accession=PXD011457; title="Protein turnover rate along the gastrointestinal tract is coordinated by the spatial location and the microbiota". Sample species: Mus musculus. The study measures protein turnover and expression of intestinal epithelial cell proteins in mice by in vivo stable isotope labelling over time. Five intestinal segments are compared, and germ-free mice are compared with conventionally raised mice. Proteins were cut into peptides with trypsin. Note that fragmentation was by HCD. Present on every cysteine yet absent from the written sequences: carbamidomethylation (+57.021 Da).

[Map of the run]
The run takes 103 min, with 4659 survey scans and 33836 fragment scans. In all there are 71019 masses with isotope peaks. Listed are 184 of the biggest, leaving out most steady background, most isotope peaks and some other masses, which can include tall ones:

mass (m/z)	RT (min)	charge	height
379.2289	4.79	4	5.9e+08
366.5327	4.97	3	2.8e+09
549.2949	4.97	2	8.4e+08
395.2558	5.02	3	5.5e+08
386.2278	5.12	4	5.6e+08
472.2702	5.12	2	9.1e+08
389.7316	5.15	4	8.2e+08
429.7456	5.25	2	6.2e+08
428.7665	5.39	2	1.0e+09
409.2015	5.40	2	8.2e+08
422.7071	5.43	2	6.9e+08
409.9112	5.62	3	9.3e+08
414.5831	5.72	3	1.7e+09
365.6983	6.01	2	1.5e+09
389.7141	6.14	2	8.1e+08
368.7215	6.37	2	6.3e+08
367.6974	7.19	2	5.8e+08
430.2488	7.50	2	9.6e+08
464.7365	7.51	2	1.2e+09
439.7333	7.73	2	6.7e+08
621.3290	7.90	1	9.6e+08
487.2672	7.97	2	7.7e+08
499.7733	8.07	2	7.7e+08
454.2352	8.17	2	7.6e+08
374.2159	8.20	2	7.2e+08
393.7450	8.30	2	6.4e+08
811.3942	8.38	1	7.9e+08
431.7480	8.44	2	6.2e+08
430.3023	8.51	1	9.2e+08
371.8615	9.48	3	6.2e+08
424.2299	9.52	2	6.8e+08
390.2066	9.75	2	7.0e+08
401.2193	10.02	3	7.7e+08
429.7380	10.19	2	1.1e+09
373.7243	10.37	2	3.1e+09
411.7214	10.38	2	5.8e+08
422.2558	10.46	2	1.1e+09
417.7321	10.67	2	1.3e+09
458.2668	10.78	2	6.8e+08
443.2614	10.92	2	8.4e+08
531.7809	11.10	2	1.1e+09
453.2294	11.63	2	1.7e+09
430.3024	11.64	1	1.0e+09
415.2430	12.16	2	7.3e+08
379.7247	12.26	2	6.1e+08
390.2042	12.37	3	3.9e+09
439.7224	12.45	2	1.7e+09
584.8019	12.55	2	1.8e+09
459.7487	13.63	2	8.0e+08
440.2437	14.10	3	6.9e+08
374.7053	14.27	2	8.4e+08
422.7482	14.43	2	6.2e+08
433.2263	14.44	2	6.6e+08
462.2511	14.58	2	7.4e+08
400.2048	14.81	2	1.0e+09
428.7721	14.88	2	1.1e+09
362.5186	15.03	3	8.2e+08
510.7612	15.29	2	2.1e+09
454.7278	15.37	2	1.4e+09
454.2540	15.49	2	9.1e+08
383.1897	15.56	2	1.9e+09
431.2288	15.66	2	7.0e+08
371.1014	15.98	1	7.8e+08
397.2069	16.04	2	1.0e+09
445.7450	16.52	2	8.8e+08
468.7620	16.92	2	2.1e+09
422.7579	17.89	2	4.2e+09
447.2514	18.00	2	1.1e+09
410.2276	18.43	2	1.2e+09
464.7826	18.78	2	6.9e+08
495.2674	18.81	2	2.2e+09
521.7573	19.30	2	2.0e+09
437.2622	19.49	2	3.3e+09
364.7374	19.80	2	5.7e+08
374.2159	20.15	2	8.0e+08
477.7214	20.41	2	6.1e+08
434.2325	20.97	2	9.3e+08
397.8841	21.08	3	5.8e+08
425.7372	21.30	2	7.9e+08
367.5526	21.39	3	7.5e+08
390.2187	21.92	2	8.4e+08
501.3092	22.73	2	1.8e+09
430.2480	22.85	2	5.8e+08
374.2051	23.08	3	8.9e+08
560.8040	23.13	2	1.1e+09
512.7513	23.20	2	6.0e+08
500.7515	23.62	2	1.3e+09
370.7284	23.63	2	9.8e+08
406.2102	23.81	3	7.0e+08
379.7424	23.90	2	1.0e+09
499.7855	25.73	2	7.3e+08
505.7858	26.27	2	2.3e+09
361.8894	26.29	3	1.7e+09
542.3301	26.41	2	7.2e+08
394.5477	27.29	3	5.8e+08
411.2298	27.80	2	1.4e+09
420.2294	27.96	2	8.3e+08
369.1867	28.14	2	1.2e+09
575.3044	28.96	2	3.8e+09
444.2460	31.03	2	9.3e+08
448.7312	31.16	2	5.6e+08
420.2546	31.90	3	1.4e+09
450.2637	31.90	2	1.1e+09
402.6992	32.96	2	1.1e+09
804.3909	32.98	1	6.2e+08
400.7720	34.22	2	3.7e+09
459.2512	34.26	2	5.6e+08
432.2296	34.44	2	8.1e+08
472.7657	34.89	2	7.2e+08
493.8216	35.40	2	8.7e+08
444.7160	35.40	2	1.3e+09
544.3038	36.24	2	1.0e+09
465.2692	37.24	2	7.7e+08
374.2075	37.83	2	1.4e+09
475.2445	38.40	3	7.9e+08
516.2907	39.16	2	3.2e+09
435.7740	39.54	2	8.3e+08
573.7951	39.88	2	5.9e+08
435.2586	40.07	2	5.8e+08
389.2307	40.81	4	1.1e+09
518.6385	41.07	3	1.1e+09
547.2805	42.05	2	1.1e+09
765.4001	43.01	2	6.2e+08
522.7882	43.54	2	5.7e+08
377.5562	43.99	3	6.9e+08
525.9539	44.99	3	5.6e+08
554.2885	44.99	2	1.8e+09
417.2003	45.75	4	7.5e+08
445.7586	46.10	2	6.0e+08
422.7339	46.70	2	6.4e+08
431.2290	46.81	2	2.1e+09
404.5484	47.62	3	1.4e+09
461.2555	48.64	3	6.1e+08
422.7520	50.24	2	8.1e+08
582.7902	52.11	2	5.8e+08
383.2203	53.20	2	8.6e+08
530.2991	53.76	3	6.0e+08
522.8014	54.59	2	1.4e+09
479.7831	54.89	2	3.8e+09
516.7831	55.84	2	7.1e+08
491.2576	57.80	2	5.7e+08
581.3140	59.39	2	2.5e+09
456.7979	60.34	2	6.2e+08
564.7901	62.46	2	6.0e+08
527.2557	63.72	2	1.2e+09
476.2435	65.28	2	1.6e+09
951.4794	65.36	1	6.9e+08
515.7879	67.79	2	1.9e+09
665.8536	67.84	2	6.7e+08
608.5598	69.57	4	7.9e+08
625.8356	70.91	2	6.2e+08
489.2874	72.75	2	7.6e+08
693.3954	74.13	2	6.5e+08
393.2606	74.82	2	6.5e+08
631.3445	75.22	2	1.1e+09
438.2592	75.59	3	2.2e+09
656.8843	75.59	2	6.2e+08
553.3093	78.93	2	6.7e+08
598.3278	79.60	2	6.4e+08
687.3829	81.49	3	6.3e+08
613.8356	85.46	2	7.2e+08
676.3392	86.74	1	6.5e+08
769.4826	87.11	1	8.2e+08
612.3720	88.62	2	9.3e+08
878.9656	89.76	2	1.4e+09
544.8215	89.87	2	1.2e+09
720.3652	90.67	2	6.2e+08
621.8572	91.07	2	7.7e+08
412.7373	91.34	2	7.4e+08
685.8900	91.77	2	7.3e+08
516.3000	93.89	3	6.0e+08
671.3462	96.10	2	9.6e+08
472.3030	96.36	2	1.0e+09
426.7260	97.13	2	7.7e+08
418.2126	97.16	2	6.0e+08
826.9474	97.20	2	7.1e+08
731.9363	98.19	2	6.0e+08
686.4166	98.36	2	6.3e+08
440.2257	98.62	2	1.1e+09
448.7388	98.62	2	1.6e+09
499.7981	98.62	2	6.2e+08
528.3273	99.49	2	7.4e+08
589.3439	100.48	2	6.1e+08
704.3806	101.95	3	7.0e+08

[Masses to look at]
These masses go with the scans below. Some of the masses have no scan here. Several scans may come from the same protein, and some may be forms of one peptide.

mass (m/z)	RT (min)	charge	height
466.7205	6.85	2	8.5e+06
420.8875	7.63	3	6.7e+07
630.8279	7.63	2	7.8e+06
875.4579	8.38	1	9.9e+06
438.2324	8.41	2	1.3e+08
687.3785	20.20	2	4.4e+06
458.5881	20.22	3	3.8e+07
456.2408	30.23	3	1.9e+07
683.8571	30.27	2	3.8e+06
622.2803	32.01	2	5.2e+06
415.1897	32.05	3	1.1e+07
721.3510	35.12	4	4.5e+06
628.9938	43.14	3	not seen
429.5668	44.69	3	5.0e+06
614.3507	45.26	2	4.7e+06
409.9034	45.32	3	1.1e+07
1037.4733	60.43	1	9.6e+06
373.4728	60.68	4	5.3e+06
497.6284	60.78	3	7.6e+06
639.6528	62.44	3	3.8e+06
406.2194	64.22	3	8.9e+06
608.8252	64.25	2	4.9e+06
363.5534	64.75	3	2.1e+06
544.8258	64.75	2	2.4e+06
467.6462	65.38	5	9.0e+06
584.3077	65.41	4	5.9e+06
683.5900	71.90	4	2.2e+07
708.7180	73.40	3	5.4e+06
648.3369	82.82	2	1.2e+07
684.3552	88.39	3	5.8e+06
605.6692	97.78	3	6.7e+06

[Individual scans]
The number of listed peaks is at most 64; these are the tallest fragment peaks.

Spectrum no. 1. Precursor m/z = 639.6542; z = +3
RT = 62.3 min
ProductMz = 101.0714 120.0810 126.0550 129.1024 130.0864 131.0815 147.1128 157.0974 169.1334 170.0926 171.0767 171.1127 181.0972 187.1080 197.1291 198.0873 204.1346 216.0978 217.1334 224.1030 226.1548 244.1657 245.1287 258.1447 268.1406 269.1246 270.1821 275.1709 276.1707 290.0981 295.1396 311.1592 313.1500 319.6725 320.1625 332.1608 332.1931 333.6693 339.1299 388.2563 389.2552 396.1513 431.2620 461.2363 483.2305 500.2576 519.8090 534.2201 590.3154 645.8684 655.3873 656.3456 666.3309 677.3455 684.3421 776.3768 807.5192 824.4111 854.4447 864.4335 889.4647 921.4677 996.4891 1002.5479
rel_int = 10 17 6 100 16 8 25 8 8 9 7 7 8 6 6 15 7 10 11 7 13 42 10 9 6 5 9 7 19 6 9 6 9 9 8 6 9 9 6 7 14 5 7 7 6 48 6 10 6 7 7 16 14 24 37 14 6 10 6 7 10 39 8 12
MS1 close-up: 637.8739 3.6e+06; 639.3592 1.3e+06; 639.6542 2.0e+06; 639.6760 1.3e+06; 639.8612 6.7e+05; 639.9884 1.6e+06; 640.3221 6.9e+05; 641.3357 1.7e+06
Assignment: QRTNPSPTNPFSSDLQK (0.99)
Fragment assignments: a1 at 101.07; imm. F at 120.08; y1-H2O at 129.10; y1-NH3 at 130.09; y1 at 147.11; y2-NH3 at 258.14; b2-NH3 at 268.14; y2 at 275.17; int(SSD) at 290.10; int(TNP-H2O) at 295.14; int(TNP) at 313.15; int(PFS) at 332.16; b6-H2O 2+ at 333.67; y3 at 388.26; y8 2+ at 461.24; b4-NH3 at 483.23; b4 at 500.26; int(PFSSD) at 534.22; y5 at 590.32; a6 at 656.35; b6-H2O at 666.33; y6 at 677.35; b6 at 684.34; y7 at 824.41; b8-H2O at 864.43; y8 at 921.47; b9 at 996.49
Likely interfering peptide: FKLITEDVQGK, 2+, precursor 639.36. Ions: y2 at 204.13; b2 at 276.17; y3 at 332.19; b3 at 389.26; y4 at 431.26; y7 at 776.38; y8 at 889.46; y9 at 1002.55

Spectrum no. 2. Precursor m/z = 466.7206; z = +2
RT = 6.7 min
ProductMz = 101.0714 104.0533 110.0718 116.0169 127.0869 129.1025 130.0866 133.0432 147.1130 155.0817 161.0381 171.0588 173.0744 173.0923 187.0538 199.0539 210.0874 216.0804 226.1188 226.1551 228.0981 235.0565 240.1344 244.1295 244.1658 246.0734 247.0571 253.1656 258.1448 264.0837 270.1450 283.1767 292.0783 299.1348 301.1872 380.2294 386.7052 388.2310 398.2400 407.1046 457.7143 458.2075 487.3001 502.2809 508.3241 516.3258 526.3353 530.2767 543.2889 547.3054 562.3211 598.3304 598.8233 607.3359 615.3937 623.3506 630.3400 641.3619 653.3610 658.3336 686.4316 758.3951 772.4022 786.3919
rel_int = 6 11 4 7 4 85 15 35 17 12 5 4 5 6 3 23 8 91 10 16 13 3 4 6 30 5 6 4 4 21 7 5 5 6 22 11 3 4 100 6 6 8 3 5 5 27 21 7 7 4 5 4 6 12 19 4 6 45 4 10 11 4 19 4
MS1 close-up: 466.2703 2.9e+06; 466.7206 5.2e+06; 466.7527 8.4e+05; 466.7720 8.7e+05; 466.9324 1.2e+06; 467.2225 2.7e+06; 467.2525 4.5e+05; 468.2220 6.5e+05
Assignment: CMDKPGPK (0.99)
Fragment assignments: imm. M at 104.05; int(PG-CO) at 127.09; y1-H2O at 129.10; y1-NH3 at 130.09; a1 at 133.04; y1 at 147.11; int(PG) at 155.08; y2-H2O at 226.16; int(DK) at 244.13; y2 at 244.17; a2 at 264.08; y3-H2O at 283.18; b2 at 292.08; y3 at 301.19; y4-H2O at 380.23; y7 2+ at 386.71; y4 at 398.24; b3 at 407.10; precursor-H2O 2+ at 457.71; precursor-NH3 2+ at 458.21; y5 at 526.34; y6-H2O at 623.35; y6 at 641.36; y7 at 772.40

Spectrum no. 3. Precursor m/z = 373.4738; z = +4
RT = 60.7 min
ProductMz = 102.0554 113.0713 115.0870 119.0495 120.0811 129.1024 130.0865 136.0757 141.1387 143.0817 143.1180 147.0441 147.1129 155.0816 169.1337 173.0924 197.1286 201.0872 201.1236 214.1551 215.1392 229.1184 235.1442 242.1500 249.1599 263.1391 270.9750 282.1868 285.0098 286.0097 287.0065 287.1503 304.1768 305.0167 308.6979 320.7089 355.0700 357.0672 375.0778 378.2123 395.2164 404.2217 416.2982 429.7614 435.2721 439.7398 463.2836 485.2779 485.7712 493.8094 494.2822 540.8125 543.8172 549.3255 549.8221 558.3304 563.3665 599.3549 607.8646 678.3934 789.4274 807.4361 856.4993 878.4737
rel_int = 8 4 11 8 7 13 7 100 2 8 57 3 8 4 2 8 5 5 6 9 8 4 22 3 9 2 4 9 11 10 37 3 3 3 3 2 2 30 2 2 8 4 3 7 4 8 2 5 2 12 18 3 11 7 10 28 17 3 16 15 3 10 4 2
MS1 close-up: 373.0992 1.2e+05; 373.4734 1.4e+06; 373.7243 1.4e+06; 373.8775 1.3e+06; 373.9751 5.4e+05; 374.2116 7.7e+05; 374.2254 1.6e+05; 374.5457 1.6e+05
Assignment: IYVEIERARLTK (0.90)
Fragment assignments: imm. E at 102.06; y1-H2O at 129.10; y1-NH3 at 130.09; imm. Y at 136.08; y1 at 147.11; a2 at 249.16; y8 2+ at 493.81; y9-H2O 2+ at 549.33; y9-NH3 2+ at 549.82; y9 2+ at 558.33; y10-NH3 2+ at 599.35; y10 2+ at 607.86; y7-NH3 at 856.50

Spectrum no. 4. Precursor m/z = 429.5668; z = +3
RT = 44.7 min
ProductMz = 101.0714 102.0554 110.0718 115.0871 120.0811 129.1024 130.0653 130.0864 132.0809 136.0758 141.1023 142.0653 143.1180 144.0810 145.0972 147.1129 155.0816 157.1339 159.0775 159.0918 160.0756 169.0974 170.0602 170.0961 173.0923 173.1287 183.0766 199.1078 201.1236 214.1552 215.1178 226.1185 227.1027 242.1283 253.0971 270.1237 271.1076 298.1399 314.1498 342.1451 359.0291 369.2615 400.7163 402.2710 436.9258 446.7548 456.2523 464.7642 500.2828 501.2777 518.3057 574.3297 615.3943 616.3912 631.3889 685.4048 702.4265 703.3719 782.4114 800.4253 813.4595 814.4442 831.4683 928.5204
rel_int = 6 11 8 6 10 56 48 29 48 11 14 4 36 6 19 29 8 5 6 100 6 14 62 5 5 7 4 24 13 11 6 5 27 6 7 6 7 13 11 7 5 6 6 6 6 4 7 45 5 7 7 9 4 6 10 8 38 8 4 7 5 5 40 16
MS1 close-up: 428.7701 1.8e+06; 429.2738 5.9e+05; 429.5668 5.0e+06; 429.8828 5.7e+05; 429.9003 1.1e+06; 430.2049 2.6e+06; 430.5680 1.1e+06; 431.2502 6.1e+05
Assignment: WTAPEAIRTNK (0.99)
Fragment assignments: imm. E at 102.06; y1-H2O at 129.10; y1-NH3 at 130.09; y1 at 147.11; imm. W at 159.09; y3-NH3 2+ at 173.09; b2-H2O at 270.12; int(APE) at 298.14; y8-NH3 2+ at 456.25; y8 2+ at 464.76; y9 2+ at 500.28; y4-NH3 at 501.28; y4 at 518.31; y5 at 631.39; y6-NH3 at 685.40; y6 at 702.43; y7-H2O at 813.46; y7-NH3 at 814.44; y7 at 831.47; y8 at 928.52

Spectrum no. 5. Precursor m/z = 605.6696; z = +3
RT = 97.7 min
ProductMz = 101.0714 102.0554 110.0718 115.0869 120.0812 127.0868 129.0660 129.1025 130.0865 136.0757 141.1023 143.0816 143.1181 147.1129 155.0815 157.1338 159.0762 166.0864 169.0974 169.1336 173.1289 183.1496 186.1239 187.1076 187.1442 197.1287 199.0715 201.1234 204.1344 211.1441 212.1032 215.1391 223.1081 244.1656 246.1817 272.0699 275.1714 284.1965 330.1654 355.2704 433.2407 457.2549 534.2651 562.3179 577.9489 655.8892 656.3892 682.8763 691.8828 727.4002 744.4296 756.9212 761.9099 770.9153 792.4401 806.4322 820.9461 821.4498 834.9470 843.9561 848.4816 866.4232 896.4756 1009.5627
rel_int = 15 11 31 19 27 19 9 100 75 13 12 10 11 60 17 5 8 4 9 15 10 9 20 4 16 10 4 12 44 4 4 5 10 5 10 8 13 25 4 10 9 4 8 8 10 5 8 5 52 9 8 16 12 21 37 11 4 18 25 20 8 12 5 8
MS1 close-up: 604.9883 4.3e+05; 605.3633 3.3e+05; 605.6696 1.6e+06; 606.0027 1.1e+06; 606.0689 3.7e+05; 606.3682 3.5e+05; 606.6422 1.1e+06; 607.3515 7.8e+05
Assignment: ECVRVLRILQDASAGK (0.90)
Fragment assignments: imm. Q at 101.07; a1 at 102.06; y1-H2O at 129.10; y1-NH3 at 130.09; y1 at 147.11; y2-H2O at 186.12; y2-NH3 at 187.11; y2 at 204.13; b2-H2O at 272.07; y3 at 275.17; y5 at 433.24; b7 2+ at 457.25; b11-H2O 2+ at 682.88; b11 2+ at 691.88; b12 2+ at 727.40; b13-H2O 2+ at 761.91; b13 2+ at 770.92; b14 2+ at 806.43; b15 2+ at 834.95; b7-NH3 at 896.48; b8-NH3 at 1009.56

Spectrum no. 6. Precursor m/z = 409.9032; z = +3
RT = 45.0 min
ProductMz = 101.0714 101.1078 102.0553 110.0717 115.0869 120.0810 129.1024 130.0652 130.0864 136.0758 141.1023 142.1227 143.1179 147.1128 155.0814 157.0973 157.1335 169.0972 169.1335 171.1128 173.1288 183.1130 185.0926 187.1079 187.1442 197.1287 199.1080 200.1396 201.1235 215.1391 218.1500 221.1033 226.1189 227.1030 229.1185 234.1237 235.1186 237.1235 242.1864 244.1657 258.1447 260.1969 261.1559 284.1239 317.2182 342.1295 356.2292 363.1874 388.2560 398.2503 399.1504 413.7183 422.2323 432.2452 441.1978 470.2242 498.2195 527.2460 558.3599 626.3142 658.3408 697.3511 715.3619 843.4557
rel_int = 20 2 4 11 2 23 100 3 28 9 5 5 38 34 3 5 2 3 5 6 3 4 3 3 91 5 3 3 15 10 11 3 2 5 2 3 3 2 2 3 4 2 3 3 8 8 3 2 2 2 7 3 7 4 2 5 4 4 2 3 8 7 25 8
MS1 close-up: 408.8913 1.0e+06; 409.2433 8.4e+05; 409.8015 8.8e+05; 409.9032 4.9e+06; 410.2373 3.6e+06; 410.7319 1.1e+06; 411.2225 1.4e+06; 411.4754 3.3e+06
Assignment: TLGIKGPEDVAK (0.99)
Fragment assignments: imm. K at 101.11; imm. E at 102.06; y1-H2O at 129.10; y1-NH3 at 130.09; int(LG-CO) at 143.12; y1 at 147.11; int(GP) at 155.08; int(LG) at 171.11; a2 at 187.14; b2-H2O at 197.13; int(PE-CO) at 199.11; y2-H2O at 200.14; y2-NH3 at 201.12; b2 at 215.14; y2 at 218.15; int(PE) at 227.10; int(IK) at 242.19; a3 at 244.17; int(GPE) at 284.12; y3 at 317.22; int(PED) at 342.13; int(GIKG) at 356.23; int(GPED) at 399.15; y8-NH3 2+ at 413.72; y8 2+ at 422.23; y4 at 432.25; int(PEDV) at 441.20; y6 at 658.34; y7-H2O at 697.35; y7 at 715.36; y8 at 843.46

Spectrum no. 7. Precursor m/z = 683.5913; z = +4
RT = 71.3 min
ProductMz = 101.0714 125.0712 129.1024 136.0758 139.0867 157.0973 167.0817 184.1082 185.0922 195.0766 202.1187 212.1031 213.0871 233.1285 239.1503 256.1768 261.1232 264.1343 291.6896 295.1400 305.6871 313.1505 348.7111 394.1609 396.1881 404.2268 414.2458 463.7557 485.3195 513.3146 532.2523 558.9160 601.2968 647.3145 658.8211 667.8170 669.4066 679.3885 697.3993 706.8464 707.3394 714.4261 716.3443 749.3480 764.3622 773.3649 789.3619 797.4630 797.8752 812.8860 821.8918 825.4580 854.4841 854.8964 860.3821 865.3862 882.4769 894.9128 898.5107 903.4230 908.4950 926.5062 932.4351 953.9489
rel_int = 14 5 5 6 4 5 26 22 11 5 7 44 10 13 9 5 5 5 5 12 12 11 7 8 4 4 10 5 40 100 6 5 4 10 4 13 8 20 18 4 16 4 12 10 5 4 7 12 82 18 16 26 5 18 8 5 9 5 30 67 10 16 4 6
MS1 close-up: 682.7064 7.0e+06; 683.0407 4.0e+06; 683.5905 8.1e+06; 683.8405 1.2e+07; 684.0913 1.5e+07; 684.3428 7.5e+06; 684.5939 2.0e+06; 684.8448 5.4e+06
Assignment: VRTGVPSQTPNPYANQRSMPRPDY (0.99)
Fragment assignments: imm. Q at 101.07; int(GV-CO) at 129.10; imm. Y at 136.08; int(GV) at 157.10; int(PS-H2O) at 167.08; int(PN-CO) at 184.11; int(PS) at 185.09; int(PN) at 212.10; int(PD) at 213.09; int(PY-CO) at 233.13; b2-NH3 at 239.15; b2 at 256.18; int(PY) at 261.12; int(PSQ-H2O) at 295.14; b6 2+ at 305.69; int(PSQ) at 313.15; y3 at 394.16; b8-H2O 2+ at 404.23; b4 at 414.25; b9 2+ at 463.76; a5 at 485.32; b5 at 513.31; y13 3+ at 532.25; y5 at 647.31; y23 4+ at 658.82; y11 2+ at 667.82; a7 at 669.41; b7-H2O at 679.39; b7 at 697.40; y12 2+ at 749.35; y20 3+ at 773.36; y13-NH3 2+ at 789.36; a8 at 797.46; y13 2+ at 797.88; b8 at 825.46; y14 2+ at 854.90; y7 at 865.39; y15-NH3 2+ at 894.91; a9 at 898.51; y15 2+ at 903.42; b9-H2O at 908.50; b9 at 926.51; y16 2+ at 953.95

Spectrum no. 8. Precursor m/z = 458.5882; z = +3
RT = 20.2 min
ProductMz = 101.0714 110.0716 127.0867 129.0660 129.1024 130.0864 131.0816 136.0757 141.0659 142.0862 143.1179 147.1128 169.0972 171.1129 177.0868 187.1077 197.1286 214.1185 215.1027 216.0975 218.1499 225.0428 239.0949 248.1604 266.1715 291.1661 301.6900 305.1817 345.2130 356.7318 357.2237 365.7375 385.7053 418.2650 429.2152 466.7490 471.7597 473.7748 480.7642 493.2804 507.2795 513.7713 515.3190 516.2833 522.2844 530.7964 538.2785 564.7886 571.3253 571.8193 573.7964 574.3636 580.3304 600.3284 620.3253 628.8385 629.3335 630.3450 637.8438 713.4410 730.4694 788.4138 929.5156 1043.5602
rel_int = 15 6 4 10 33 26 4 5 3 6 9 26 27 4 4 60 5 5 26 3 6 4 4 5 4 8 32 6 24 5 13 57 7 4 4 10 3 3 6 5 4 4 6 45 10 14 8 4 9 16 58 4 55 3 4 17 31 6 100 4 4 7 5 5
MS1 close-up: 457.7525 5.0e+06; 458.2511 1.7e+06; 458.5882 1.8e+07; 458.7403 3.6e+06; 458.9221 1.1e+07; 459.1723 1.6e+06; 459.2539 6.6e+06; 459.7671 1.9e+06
Assignment: VDVNTDRRISAK (0.99)
Fragment assignments: y1-H2O at 129.10; y1-NH3 at 130.09; y1 at 147.11; a2 at 187.11; int(VN) at 214.12; b2 at 215.10; int(NT) at 216.10; y2 at 218.15; y3 at 305.18; y6-H2O 2+ at 356.73; y6-NH3 2+ at 357.22; y6 2+ at 365.74; y4 at 418.27; y8 2+ at 473.77; y9-NH3 2+ at 522.28; y9 2+ at 530.80; y10-H2O 2+ at 571.33; y10-NH3 2+ at 571.82; y5 at 574.36; y10 2+ at 580.33; y11-H2O 2+ at 628.84; y11-NH3 2+ at 629.33; y11 2+ at 637.84; y6-NH3 at 713.44; y6 at 730.47; y8-NH3 at 929.52; y9-NH3 at 1043.56

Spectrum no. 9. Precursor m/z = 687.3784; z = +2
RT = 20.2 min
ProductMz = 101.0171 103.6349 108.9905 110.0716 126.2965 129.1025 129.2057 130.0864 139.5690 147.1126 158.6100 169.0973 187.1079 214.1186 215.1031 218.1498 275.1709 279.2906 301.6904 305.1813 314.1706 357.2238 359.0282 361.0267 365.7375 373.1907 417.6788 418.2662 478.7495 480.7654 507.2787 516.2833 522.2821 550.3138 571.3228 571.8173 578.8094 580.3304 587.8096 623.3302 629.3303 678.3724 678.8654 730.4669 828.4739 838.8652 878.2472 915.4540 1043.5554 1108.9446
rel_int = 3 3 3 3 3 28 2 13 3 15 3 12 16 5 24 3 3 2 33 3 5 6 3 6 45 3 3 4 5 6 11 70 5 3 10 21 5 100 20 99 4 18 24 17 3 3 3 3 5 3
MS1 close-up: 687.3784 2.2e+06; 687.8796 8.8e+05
Same neutral mass as scan 8, at another charge and at about the same time. Shared peaks include that scan's b2, y1, y2, y3, y4, y6, y6 2+ and y10 2+.
Assignment: VDVNTDRRISAK (0.99)
Fragment assignments: y1-H2O at 129.10; y1-NH3 at 130.09; y1 at 147.11; a2 at 187.11; int(VN) at 214.12; b2 at 215.10; y2 at 218.15; y3 at 305.18; b3 at 314.17; y6-NH3 2+ at 357.22; y6 2+ at 365.74; y4 at 418.27; b8 2+ at 478.75; y9-NH3 2+ at 522.28; y10-H2O 2+ at 571.32; y10-NH3 2+ at 571.82; b10 2+ at 578.81; y10 2+ at 580.33; y11-NH3 2+ at 629.33; precursor-H2O 2+ at 678.37; precursor-NH3 2+ at 678.87; y6 at 730.47; y7-NH3 at 828.47; y9-NH3 at 1043.56

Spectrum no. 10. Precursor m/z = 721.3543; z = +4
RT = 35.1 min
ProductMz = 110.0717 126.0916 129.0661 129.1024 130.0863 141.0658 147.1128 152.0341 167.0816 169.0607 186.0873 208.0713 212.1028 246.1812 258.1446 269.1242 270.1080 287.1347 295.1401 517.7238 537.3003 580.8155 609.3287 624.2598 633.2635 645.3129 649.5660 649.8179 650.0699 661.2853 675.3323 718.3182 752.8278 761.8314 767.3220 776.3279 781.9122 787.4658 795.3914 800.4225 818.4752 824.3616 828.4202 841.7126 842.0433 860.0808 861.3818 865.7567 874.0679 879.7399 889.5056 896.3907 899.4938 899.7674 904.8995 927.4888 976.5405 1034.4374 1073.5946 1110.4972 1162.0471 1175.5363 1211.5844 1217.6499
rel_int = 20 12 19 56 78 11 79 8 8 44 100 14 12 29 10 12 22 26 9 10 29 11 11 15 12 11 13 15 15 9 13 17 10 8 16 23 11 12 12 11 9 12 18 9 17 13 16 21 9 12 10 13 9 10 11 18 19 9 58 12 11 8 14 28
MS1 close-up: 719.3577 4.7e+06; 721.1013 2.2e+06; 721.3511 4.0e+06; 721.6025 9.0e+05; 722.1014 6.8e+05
Assignment: GQTPNHNQRDGDSGSLGSPSASRESLVK picked at isotope +1 (0.90)
Fragment assignments: imm. H at 110.07; y1-H2O at 129.10; y1-NH3 at 130.09; y1 at 147.11; b2-NH3 at 169.06; b2 at 186.09; int(PN) at 212.10; y2 at 246.18; int(GSL) at 258.14; b3-H2O at 269.12; b3-NH3 at 270.11; b3 at 287.13; y10 2+ at 537.30; y11 2+ at 580.82; y12 2+ at 609.33; y25 4+ at 649.57; y25 4+ isotope at 649.82; y25 4+ 2nd isotope at 650.07; b15-H2O 2+ at 767.32; b15 2+ at 776.33; y23 3+ at 795.39; y7 at 818.48; b16-NH3 2+ at 824.36; b25 3+ at 841.71; b25 3+ isotope at 842.04; b17 2+ at 861.38; y25 3+ at 865.76; y8 at 889.51; b18-NH3 2+ at 896.39; b18 2+ at 904.90; y9 at 976.54; y10 at 1073.59; y12 at 1217.65

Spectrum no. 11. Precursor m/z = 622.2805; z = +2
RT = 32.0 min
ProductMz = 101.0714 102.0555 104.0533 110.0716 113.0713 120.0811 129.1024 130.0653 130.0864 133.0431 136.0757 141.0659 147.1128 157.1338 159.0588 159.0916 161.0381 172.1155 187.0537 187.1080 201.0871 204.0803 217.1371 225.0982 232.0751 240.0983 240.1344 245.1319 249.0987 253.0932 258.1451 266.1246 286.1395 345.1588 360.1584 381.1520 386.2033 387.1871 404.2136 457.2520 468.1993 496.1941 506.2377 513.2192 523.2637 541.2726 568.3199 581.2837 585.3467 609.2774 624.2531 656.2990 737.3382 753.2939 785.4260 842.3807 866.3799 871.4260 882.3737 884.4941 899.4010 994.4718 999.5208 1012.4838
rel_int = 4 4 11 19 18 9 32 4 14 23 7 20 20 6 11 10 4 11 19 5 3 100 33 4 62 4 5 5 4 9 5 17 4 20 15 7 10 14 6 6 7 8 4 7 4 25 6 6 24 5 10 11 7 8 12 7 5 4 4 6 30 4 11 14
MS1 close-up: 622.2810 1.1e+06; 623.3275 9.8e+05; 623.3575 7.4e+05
Assignment: CALGWDHQEK (0.99)
Fragment assignments: imm. Q at 101.07; imm. E at 102.06; imm. H at 110.07; y1-H2O at 129.10; y1-NH3 at 130.09; a1 at 133.04; y1 at 147.11; imm. W at 159.09; a2 at 204.08; int(DH-CO) at 225.10; b2 at 232.08; int(DH) at 253.09; y2-H2O at 258.15; int(HQ) at 266.12; b3 at 345.16; int(DHQ) at 381.15; y3-H2O at 386.20; y3-NH3 at 387.19; y3 at 404.21; int(GWDH) at 496.19; y4-H2O at 523.26; y4 at 541.27; y5 at 656.30; y6 at 842.38; y7-NH3 at 882.37; y7 at 899.40; y8-H2O at 994.47; y8 at 1012.48

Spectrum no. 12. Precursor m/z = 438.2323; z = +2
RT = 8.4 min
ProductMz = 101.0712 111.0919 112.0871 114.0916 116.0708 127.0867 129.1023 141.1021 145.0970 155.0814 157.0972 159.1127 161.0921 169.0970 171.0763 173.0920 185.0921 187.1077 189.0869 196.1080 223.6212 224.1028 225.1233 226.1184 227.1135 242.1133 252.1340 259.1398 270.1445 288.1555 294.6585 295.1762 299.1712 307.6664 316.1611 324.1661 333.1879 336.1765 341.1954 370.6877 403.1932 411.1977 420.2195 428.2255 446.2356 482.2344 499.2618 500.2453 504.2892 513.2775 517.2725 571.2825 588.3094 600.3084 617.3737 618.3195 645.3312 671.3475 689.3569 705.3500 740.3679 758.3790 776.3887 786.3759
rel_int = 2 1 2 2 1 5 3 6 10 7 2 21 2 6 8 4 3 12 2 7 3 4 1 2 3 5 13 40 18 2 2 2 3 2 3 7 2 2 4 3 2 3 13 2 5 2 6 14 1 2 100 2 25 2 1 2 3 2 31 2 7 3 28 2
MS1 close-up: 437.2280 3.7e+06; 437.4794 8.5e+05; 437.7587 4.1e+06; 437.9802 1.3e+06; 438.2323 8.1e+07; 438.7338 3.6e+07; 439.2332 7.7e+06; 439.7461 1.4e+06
Assignment: VSTAPSRSA (0.99)
Fragment assignments: imm. R-NH3 at 112.09; int(TA-CO) at 145.10; int(TA-H2O) at 155.08; int(PS-CO) at 157.10; a2 at 159.11; int(ST-CO) at 161.09; b2-H2O at 169.10; int(ST-H2O) at 171.08; int(TA) at 173.09; int(PS) at 185.09; b2 at 187.11; int(ST) at 189.09; y5 2+ at 259.14; b3-H2O at 270.14; b3 at 288.16; y6 2+ at 294.66; y3-NH3 at 316.16; y3 at 333.19; y7-H2O 2+ at 336.18; int(PSR) at 341.20; y4-NH3 at 403.19; y4 at 420.22; int(PSRS) at 428.23; y5-H2O at 499.26; y5-NH3 at 500.25; y5 at 517.27; y6-NH3 at 571.28; y6 at 588.31; y7-H2O at 671.35; y7 at 689.36; y8-H2O at 758.38; y8 at 776.39

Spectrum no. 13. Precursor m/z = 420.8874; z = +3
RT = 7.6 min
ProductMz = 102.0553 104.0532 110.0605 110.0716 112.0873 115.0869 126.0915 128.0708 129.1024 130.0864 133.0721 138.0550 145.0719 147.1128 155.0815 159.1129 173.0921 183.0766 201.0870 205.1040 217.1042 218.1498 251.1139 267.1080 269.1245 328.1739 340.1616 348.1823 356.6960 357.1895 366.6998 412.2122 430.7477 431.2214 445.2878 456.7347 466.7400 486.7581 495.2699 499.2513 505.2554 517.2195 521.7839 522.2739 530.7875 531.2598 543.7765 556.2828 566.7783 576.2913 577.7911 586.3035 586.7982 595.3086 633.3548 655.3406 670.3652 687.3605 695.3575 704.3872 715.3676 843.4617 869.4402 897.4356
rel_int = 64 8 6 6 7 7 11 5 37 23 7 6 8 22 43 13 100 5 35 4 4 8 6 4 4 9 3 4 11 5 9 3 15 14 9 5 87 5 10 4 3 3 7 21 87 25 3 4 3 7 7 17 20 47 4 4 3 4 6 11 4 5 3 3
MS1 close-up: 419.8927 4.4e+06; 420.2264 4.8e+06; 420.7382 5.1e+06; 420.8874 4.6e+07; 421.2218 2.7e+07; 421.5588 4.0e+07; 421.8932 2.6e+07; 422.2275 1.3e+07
Assignment: AEAERAQRMAK (0.99)
Fragment assignments: imm. E at 102.06; imm. M at 104.05; imm. R-NH3 at 112.09; y1-H2O at 129.10; y1-NH3 at 130.09; y1 at 147.11; a2 at 173.09; b2-H2O at 183.08; b2 at 201.09; y2 at 218.15; int(AER) at 357.19; y7 2+ at 430.75; b8 2+ at 456.73; y8-NH3 2+ at 486.76; y8 2+ at 495.27; y9-H2O 2+ at 521.78; y9-NH3 2+ at 522.27; y9 2+ at 530.79; y10-H2O 2+ at 586.30; y10-NH3 2+ at 586.80; y10 2+ at 595.31; y5 at 633.35; y6-NH3 at 687.36; y6 at 704.39; y7-NH3 at 843.46

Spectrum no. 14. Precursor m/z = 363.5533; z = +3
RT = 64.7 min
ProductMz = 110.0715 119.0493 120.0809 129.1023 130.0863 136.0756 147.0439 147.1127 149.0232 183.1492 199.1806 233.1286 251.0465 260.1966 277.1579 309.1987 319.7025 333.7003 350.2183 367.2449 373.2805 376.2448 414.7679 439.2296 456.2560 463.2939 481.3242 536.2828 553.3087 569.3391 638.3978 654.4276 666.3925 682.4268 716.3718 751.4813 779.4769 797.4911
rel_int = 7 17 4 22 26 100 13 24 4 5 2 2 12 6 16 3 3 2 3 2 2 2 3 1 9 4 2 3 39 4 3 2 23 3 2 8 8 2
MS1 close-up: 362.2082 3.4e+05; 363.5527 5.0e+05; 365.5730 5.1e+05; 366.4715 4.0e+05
Assignment: YPIRADLLK (0.99)
Fragment assignments: y1-H2O at 129.10; y1-NH3 at 130.09; imm. Y at 136.08; y1 at 147.11; a2 at 233.13; y2 at 260.20; y8 3+ at 309.20; int(PIR) at 367.24; y3 at 373.28; y7 2+ at 414.77; int(IRAD) at 456.26; y8 2+ at 463.29; int(PIRAD) at 553.31; int(PIRADL) at 666.39; b6 at 716.37

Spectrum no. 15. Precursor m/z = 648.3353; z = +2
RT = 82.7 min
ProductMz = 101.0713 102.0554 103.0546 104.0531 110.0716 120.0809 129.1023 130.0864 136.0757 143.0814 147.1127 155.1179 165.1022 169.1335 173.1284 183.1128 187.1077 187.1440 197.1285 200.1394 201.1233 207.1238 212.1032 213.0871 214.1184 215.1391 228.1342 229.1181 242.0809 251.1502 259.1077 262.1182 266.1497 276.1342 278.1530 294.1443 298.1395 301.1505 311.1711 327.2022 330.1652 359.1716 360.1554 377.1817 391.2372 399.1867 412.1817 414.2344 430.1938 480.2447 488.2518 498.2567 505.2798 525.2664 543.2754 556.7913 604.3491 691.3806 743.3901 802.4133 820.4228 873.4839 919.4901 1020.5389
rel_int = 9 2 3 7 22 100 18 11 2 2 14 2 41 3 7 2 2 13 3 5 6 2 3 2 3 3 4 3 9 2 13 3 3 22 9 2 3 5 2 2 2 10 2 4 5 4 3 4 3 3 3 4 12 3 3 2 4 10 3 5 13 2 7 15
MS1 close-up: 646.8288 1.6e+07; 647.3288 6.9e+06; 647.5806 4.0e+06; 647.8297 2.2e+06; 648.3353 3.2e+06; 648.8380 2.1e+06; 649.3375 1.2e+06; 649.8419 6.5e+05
Assignment: FQTVESVNLMK (0.99)
Fragment assignments: imm. Q at 101.07; imm. E at 102.06; imm. M at 104.05; imm. F at 120.08; y1-H2O at 129.10; y1-NH3 at 130.09; y1 at 147.11; int(TV-CO) at 173.13; int(TV-H2O) at 183.11; int(SV) at 187.11; int(NL-CO) at 200.14; int(TV) at 201.12; int(VN) at 214.12; int(NL) at 228.13; int(VE) at 229.12; b2-NH3 at 259.11; b2 at 276.13; y2 at 278.15; int(SVN) at 301.15; int(VNL) at 327.20; int(TVE) at 330.17; b3-H2O at 359.17; b3-NH3 at 360.16; b3 at 377.18; y3 at 391.24; int(SVNL) at 414.23; int(ESVN) at 430.19; y4-NH3 at 488.25; y4 at 505.28; y5 at 604.35; y6 at 691.38; y7-H2O at 802.41; y7 at 820.42; y8 at 919.49; y9 at 1020.54

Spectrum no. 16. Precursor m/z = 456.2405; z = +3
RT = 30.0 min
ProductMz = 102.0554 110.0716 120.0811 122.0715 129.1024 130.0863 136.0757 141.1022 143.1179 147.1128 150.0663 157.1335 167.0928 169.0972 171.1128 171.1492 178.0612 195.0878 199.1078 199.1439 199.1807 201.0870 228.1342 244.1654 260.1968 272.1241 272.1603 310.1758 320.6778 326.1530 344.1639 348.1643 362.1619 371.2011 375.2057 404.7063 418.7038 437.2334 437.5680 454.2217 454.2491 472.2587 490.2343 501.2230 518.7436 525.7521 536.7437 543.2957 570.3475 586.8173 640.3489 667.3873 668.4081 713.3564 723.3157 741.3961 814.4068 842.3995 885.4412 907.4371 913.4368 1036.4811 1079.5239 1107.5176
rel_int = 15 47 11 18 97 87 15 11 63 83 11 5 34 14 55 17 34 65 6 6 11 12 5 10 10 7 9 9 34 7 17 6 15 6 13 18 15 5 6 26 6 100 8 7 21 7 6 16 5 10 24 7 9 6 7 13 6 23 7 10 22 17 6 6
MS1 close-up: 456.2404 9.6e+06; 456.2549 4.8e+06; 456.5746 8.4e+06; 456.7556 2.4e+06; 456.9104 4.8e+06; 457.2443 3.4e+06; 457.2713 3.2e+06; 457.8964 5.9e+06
Assignment: GHNEREIAEAIK (0.99)
Fragment assignments: imm. E at 102.06; imm. H at 110.07; y1-H2O at 129.10; y1-NH3 at 130.09; y1 at 147.11; a2 at 167.09; b2 at 195.09; y2 at 260.20; int(AEA) at 272.12; b6 2+ at 362.16; b7 2+ at 418.70; y11 3+ at 437.23; y11 3+ isotope at 437.57; b8 2+ at 454.22; b9 2+ at 518.74; y10 2+ at 586.82; b6 at 723.32; b8 at 907.44; b9 at 1036.48; a10 at 1079.52; b10 at 1107.52

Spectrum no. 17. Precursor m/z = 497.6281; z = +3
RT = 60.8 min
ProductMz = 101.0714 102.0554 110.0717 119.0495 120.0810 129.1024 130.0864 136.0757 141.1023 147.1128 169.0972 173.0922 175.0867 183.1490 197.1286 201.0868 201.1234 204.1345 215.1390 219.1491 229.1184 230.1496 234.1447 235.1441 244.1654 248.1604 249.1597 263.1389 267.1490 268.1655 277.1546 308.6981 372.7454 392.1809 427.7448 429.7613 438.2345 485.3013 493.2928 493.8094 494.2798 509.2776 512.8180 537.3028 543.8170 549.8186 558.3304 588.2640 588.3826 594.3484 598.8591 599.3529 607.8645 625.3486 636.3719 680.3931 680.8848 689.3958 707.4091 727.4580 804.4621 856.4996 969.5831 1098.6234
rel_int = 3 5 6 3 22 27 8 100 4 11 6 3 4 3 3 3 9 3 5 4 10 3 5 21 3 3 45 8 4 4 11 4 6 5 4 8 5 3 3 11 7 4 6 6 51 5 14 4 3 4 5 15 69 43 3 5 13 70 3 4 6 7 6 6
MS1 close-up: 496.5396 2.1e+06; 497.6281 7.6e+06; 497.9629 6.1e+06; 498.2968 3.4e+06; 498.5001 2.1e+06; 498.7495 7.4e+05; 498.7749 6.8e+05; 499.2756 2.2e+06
Same neutral mass as scan 3, in a different charge state and at about the same time. Recurring here: scan 3's y1, y8 2+, y9 2+ and y10 2+.
Assignment: IYVEIERARLTK (0.99)
Fragment assignments: imm. E at 102.06; y1-H2O at 129.10; y1-NH3 at 130.09; imm. Y at 136.08; y1 at 147.11; int(LT-H2O) at 197.13; int(VE-CO) at 201.12; int(LT) at 215.14; int(VE) at 229.12; y2-H2O at 230.15; int(YV-CO) at 235.14; y2 at 248.16; a2 at 249.16; int(YV) at 263.14; b2 at 277.15; y6 2+ at 372.75; int(YVE) at 392.18; y8 2+ at 493.81; y9-NH3 2+ at 549.82; y9 2+ at 558.33; y5 at 588.38; y10-H2O 2+ at 598.86; y10-NH3 2+ at 599.35; y10 2+ at 607.86; y11-H2O 2+ at 680.39; y11-NH3 2+ at 680.88; y11 2+ at 689.40; y6-NH3 at 727.46; y7-NH3 at 856.50; y8-NH3 at 969.58; y9-NH3 at 1098.62

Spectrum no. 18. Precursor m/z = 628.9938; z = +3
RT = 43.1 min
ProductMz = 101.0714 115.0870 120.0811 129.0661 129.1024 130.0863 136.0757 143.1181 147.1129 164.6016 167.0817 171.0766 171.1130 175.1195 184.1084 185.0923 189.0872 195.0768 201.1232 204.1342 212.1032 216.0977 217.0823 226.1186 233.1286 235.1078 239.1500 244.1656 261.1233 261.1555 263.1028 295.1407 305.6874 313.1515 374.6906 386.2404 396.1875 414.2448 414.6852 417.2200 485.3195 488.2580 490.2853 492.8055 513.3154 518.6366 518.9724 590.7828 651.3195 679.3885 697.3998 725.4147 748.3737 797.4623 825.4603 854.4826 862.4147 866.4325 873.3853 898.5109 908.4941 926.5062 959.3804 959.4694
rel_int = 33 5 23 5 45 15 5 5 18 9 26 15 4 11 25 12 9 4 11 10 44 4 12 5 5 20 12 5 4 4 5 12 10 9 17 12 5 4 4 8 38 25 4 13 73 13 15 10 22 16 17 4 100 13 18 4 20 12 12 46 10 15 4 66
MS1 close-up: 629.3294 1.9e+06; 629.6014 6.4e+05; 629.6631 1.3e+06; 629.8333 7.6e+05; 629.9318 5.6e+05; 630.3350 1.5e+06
Relative to scan 7, the neutral mass is about 846.38 Da lighter. The peaks in common include scan 7's b4, b5, b6 2+, b7, b8 and b9. Moved by the same mass, divided by the ion's charge: scan 7's y13 2+ to 374.69 (y6 2+ here).
Assignment: VRTGVPSQTPNPYANQR (0.99)
Fragment assignments: imm. Q at 101.07; b2-NH3 2+ at 120.08; imm. Y at 136.08; int(PS-H2O) at 167.08; y1 at 175.12; int(PN-CO) at 184.11; int(PS) at 185.09; int(PN) at 212.10; int(SQ) at 216.10; int(PY-CO) at 233.13; int(YA) at 235.11; b2-NH3 at 239.15; int(PY) at 261.12; int(PSQ-H2O) at 295.14; b6 2+ at 305.69; int(PSQ) at 313.15; y6 2+ at 374.69; b4 at 414.24; y3 at 417.22; a5 at 485.32; y4 at 488.26; b5 at 513.32; y5 at 651.32; b7-H2O at 679.39; b7 at 697.40; y6 at 748.37; a8 at 797.46; b8 at 825.46; y7 at 862.41; a9 at 898.51; b9-H2O at 908.49; b9 at 926.51; y8 at 959.47

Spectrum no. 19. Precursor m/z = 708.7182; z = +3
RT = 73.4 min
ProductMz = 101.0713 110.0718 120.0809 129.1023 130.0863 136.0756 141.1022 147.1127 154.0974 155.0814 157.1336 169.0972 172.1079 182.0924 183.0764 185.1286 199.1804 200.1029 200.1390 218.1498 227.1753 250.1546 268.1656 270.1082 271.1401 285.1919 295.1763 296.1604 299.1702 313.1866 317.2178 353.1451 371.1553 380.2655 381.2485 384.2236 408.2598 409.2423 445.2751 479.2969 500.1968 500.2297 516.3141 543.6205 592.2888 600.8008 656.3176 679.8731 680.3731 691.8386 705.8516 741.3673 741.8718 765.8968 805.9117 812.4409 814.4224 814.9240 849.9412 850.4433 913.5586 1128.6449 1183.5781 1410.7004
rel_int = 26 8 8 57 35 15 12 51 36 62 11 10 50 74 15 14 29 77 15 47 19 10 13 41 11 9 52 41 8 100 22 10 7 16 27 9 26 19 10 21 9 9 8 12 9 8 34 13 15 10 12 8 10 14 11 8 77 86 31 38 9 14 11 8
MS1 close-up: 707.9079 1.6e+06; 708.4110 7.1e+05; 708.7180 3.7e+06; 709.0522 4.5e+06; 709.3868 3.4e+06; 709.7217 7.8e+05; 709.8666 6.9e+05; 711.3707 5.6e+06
Assignment: QALIAPGDTESQQRLAQVAK (0.99)
Fragment assignments: a1 at 101.07; y1-H2O at 129.10; y1-NH3 at 130.09; int(AP-CO) at 141.10; y1 at 147.11; int(PG) at 155.08; int(AL-CO) at 157.13; int(AP) at 169.10; a2 at 172.11; b2-H2O at 182.09; b2-NH3 at 183.08; int(AL) at 185.13; int(LI-CO) at 199.18; b2 at 200.10; y2-H2O at 200.14; y2 at 218.15; int(LI) at 227.18; int(PGD) at 270.11; a3 at 285.19; b3-H2O at 295.18; b3-NH3 at 296.16; int(AQV) at 299.17; b3 at 313.19; y3 at 317.22; int(PGDT) at 371.16; b4-H2O at 408.26; b4-NH3 at 409.24; y4 at 445.28; b5-H2O at 479.30; int(PGDTE) at 500.20; y5 at 516.31; y12 2+ at 679.87; y12 2+ isotope at 680.37; y14 2+ at 765.90; y15-NH3 2+ at 805.91; y15 2+ at 814.42; y15 2+ isotope at 814.92; y16 2+ at 849.94; y16 2+ isotope at 850.44; y8 at 913.56; y10 at 1128.64

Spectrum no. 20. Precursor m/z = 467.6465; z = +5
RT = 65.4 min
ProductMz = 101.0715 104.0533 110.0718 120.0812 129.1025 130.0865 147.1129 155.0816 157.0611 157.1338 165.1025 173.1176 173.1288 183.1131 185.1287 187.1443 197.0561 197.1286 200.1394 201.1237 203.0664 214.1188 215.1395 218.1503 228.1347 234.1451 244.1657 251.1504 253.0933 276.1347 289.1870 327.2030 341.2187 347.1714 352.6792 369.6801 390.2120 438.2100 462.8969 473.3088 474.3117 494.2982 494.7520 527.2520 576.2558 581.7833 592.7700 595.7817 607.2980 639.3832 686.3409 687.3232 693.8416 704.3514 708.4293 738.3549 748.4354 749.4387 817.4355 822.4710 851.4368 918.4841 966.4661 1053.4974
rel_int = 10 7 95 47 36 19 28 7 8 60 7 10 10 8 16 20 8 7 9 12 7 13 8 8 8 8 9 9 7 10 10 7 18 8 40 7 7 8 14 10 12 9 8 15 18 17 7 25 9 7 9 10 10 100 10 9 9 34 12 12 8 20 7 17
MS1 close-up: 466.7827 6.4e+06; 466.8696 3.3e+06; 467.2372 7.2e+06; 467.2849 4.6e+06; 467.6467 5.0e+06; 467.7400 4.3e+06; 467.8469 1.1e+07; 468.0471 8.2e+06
Assignment: ISDLHRESIDHLTIPSRCGK (0.90)
Fragment assignments: imm. H at 110.07; y1-H2O at 129.10; y1-NH3 at 130.09; y1 at 147.11; a2 at 173.13; b2-H2O at 183.11; b2 at 201.12; y6 2+ at 352.68; y10 3+ at 390.21; y5 at 607.30; y6-H2O at 686.34; y6-NH3 at 687.32; y6 at 704.35; y7 at 817.44; b7 at 851.44; y8 at 918.48

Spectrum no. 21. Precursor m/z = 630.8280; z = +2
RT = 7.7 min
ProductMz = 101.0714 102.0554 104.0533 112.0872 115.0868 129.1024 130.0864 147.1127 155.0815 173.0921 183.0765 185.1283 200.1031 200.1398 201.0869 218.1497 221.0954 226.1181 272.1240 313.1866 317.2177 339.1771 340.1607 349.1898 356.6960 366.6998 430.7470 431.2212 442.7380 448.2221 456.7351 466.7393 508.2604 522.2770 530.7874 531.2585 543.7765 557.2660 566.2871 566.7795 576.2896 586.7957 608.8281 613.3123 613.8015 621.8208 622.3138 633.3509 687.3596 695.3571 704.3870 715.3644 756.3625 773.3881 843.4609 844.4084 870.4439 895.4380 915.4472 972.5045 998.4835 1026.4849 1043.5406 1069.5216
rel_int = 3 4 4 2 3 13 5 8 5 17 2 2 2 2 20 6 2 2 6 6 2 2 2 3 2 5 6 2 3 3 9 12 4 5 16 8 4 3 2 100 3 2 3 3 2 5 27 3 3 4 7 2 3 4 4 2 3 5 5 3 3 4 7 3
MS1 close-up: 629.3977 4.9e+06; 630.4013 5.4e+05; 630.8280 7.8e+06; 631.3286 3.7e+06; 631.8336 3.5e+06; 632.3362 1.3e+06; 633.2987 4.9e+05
Same neutral mass as scan 13, at another charge and at about the same time. Shared peaks include scan 13's b2, b8 2+, y1, y2, y5, y6, y7 2+ and y9 2+.
Assignment: AEAERAQRMAK (0.99)
Fragment assignments: imm. Q at 101.07; imm. E at 102.06; imm. M at 104.05; imm. R-NH3 at 112.09; y1-H2O at 129.10; y1-NH3 at 130.09; y1 at 147.11; a2 at 173.09; b2-H2O at 183.08; int(AQ) at 200.10; y2-H2O at 200.14; b2 at 201.09; y2 at 218.15; b3 at 272.12; y3 at 349.19; y7 2+ at 430.75; b8-NH3 2+ at 448.22; b8 2+ at 456.74; y9-NH3 2+ at 522.28; y9 2+ at 530.79; b5 at 557.27; y10-NH3 2+ at 586.80; precursor-H2O 2+ at 621.82; precursor-NH3 2+ at 622.31; y5 at 633.35; y6-NH3 at 687.36; y6 at 704.39; b7 at 756.36; y7-NH3 at 843.46; b8-NH3 at 895.44; y8-NH3 at 972.50; b9-NH3 at 1026.48; y9-NH3 at 1043.54

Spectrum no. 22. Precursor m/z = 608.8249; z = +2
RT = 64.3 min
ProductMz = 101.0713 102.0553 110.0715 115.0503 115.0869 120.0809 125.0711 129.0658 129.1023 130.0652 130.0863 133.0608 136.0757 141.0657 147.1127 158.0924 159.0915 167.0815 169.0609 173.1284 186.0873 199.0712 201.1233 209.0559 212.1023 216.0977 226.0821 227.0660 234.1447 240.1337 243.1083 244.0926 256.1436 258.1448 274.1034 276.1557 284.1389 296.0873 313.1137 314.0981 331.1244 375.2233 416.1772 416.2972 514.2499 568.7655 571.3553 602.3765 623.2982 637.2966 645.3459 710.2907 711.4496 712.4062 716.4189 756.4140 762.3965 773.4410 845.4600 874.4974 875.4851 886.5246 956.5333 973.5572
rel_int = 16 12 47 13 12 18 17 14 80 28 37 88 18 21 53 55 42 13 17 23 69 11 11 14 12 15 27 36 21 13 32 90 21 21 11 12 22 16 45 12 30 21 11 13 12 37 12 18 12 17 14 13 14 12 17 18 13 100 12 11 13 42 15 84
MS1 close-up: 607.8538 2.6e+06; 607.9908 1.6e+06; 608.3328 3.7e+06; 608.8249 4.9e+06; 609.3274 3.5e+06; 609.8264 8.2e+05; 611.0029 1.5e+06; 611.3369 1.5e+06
Assignment: DQSLGNWRIK (0.99)
Fragment assignments: imm. Q at 101.07; y1-H2O at 129.10; y1-NH3 at 130.09; y1 at 147.11; imm. W at 159.09; int(SL-CO) at 173.13; int(SL) at 201.12; a2 at 216.10; b2-H2O at 226.08; b2-NH3 at 227.07; int(SLG-H2O) at 240.13; b2 at 244.09; int(SLG) at 258.14; b3-H2O at 313.11; b3-NH3 at 314.10; b3 at 331.12; y3 at 416.30; int(GNWR) at 514.25; y4 at 602.38; y5 at 716.42; y6-NH3 at 756.41; y6 at 773.44; y7 at 886.52; y8-NH3 at 956.53; y8 at 973.56

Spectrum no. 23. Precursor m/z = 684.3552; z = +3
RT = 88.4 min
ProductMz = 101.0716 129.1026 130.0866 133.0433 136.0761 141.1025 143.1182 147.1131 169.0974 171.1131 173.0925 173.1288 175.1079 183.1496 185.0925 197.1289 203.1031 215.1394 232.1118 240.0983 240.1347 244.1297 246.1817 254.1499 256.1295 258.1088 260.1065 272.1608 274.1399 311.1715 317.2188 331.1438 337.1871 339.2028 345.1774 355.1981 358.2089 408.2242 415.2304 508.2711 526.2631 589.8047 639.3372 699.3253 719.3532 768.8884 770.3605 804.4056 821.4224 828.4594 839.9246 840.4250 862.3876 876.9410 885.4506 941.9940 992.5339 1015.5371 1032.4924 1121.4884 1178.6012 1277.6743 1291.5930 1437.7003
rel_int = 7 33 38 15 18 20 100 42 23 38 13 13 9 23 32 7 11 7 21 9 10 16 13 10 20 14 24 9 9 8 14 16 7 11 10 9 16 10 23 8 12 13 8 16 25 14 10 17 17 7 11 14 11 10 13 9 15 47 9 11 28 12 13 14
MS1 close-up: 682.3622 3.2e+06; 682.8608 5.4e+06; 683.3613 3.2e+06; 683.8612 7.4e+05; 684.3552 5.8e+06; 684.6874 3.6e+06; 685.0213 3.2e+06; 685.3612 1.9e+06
Assignment: GITTAAVCVYPARVCDAVK (0.99)
Fragment assignments: y1-H2O at 129.10; y1-NH3 at 130.09; imm. C(cam) at 133.04; imm. Y at 136.08; int(PA-CO) at 141.10; a2 at 143.12; y1 at 147.11; int(PA) at 169.10; b2 at 171.11; int(TA) at 173.09; int(TT-CO) at 175.11; int(TT-H2O) at 185.09; int(IT-H2O) at 197.13; int(TT) at 203.10; int(IT) at 215.14; int(VC-CO) at 232.11; int(TAA) at 244.13; y2 at 246.18; b3-H2O at 254.15; int(TTA-H2O) at 256.13; int(VC) at 260.11; b3 at 272.16; int(TTA) at 274.14; y3 at 317.22; int(AVC) at 331.14; int(TTAA) at 345.18; b4-H2O at 355.20; y9 2+ at 508.27; y10 2+ at 589.80; y11 2+ at 639.34; int(PARVCD) at 699.33; y12 2+ at 719.35; y13 2+ at 768.89; y14 2+ at 804.41; y15 2+ at 839.92; y15 2+ isotope at 840.43; y9 at 1015.54; y10 at 1178.60; y11 at 1277.67; y12 at 1437.70

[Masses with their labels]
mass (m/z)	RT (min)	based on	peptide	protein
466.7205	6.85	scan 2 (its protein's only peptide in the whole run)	CMDKPGPK	Timm8a1 (rests on one peptide)
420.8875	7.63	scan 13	AEAERAQRMAK	Cttn
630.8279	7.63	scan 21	AEAERAQRMAK	Cttn
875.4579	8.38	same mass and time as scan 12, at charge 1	VSTAPSRSA	Muc13
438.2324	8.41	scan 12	VSTAPSRSA	Muc13
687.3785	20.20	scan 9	VDVNTDRRISAK	Sdf4
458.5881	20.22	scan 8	VDVNTDRRISAK	Sdf4
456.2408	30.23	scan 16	GHNEREIAEAIK	Sdf4
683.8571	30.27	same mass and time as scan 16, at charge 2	GHNEREIAEAIK	Sdf4
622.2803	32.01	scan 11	CALGWDHQEK	Cttn
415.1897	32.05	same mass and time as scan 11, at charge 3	CALGWDHQEK	Cttn
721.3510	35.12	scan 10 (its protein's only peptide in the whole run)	GQTPNHNQRDGDSGSLGSPSASRESLVK picked at isotope +1	Smpd3 (rests on one peptide)
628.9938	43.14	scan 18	VRTGVPSQTPNPYANQR	Muc13
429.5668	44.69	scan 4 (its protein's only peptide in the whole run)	WTAPEAIRTNK	Frk (rests on one peptide)
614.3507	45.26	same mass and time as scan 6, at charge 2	TLGIKGPEDVAK	Iars1
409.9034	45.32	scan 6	TLGIKGPEDVAK	Iars1
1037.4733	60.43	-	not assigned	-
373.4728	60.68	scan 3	IYVEIERARLTK	Psmd12
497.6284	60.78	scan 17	IYVEIERARLTK	Psmd12
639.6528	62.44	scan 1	QRTNPSPTNPFSSDLQK	Numb
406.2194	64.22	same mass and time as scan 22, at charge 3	DQSLGNWRIK	Lmnb2
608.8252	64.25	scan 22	DQSLGNWRIK	Lmnb2
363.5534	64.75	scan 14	YPIRADLLK	Dera
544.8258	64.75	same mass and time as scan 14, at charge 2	YPIRADLLK	Dera
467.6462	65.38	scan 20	ISDLHRESIDHLTIPSRCGK	Iars1
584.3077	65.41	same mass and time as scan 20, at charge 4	ISDLHRESIDHLTIPSRCGK	Iars1
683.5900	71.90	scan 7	VRTGVPSQTPNPYANQRSMPRPDY	Muc13
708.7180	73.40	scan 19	QALIAPGDTESQQRLAQVAK	Tln2
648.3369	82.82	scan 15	FQTVESVNLMK	Pafah2
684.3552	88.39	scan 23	GITTAAVCVYPARVCDAVK	Dera
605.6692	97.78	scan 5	ECVRVLRILQDASAGK	Pafah2

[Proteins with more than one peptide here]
- Scans 5 and 15: 2 peptides of Platelet-activating factor acetylhydrolase 2, cytoplasmic (Pafah2, Q8VDG7). These scans cover residues 189-204 and 283-293 of its 390 residues.
- Scans 6 and 20: 2 peptides of Isoleucine--tRNA ligase, cytoplasmic (Iars1, Q8BU30). These scans cover residues 99-110 and 495-514 of its 1262 residues.
- Scans 7, 12 and 18: 3 peptides of Mucin-13 (Muc13, P19467). These scans cover residues 328-336 and 550-573 of its 573 residues.
- Scans 8, 9 and 16: 2 peptides of 45 kDa calcium-binding protein (Sdf4, Q61112). These scans cover residues 109-120 and 170-181 of its 361 residues.
- Scans 11, 13 and 21: 2 peptides of Src substrate cortactin (Cttn, Q60598). These scans cover residues 246-255 and 369-379 of its 546 residues.
- Scans 14 and 23: 2 peptides of Deoxyribose-phosphate aldolase (Dera, Q91YP3). These scans cover residues 77-85 and 93-111 of its 318 residues.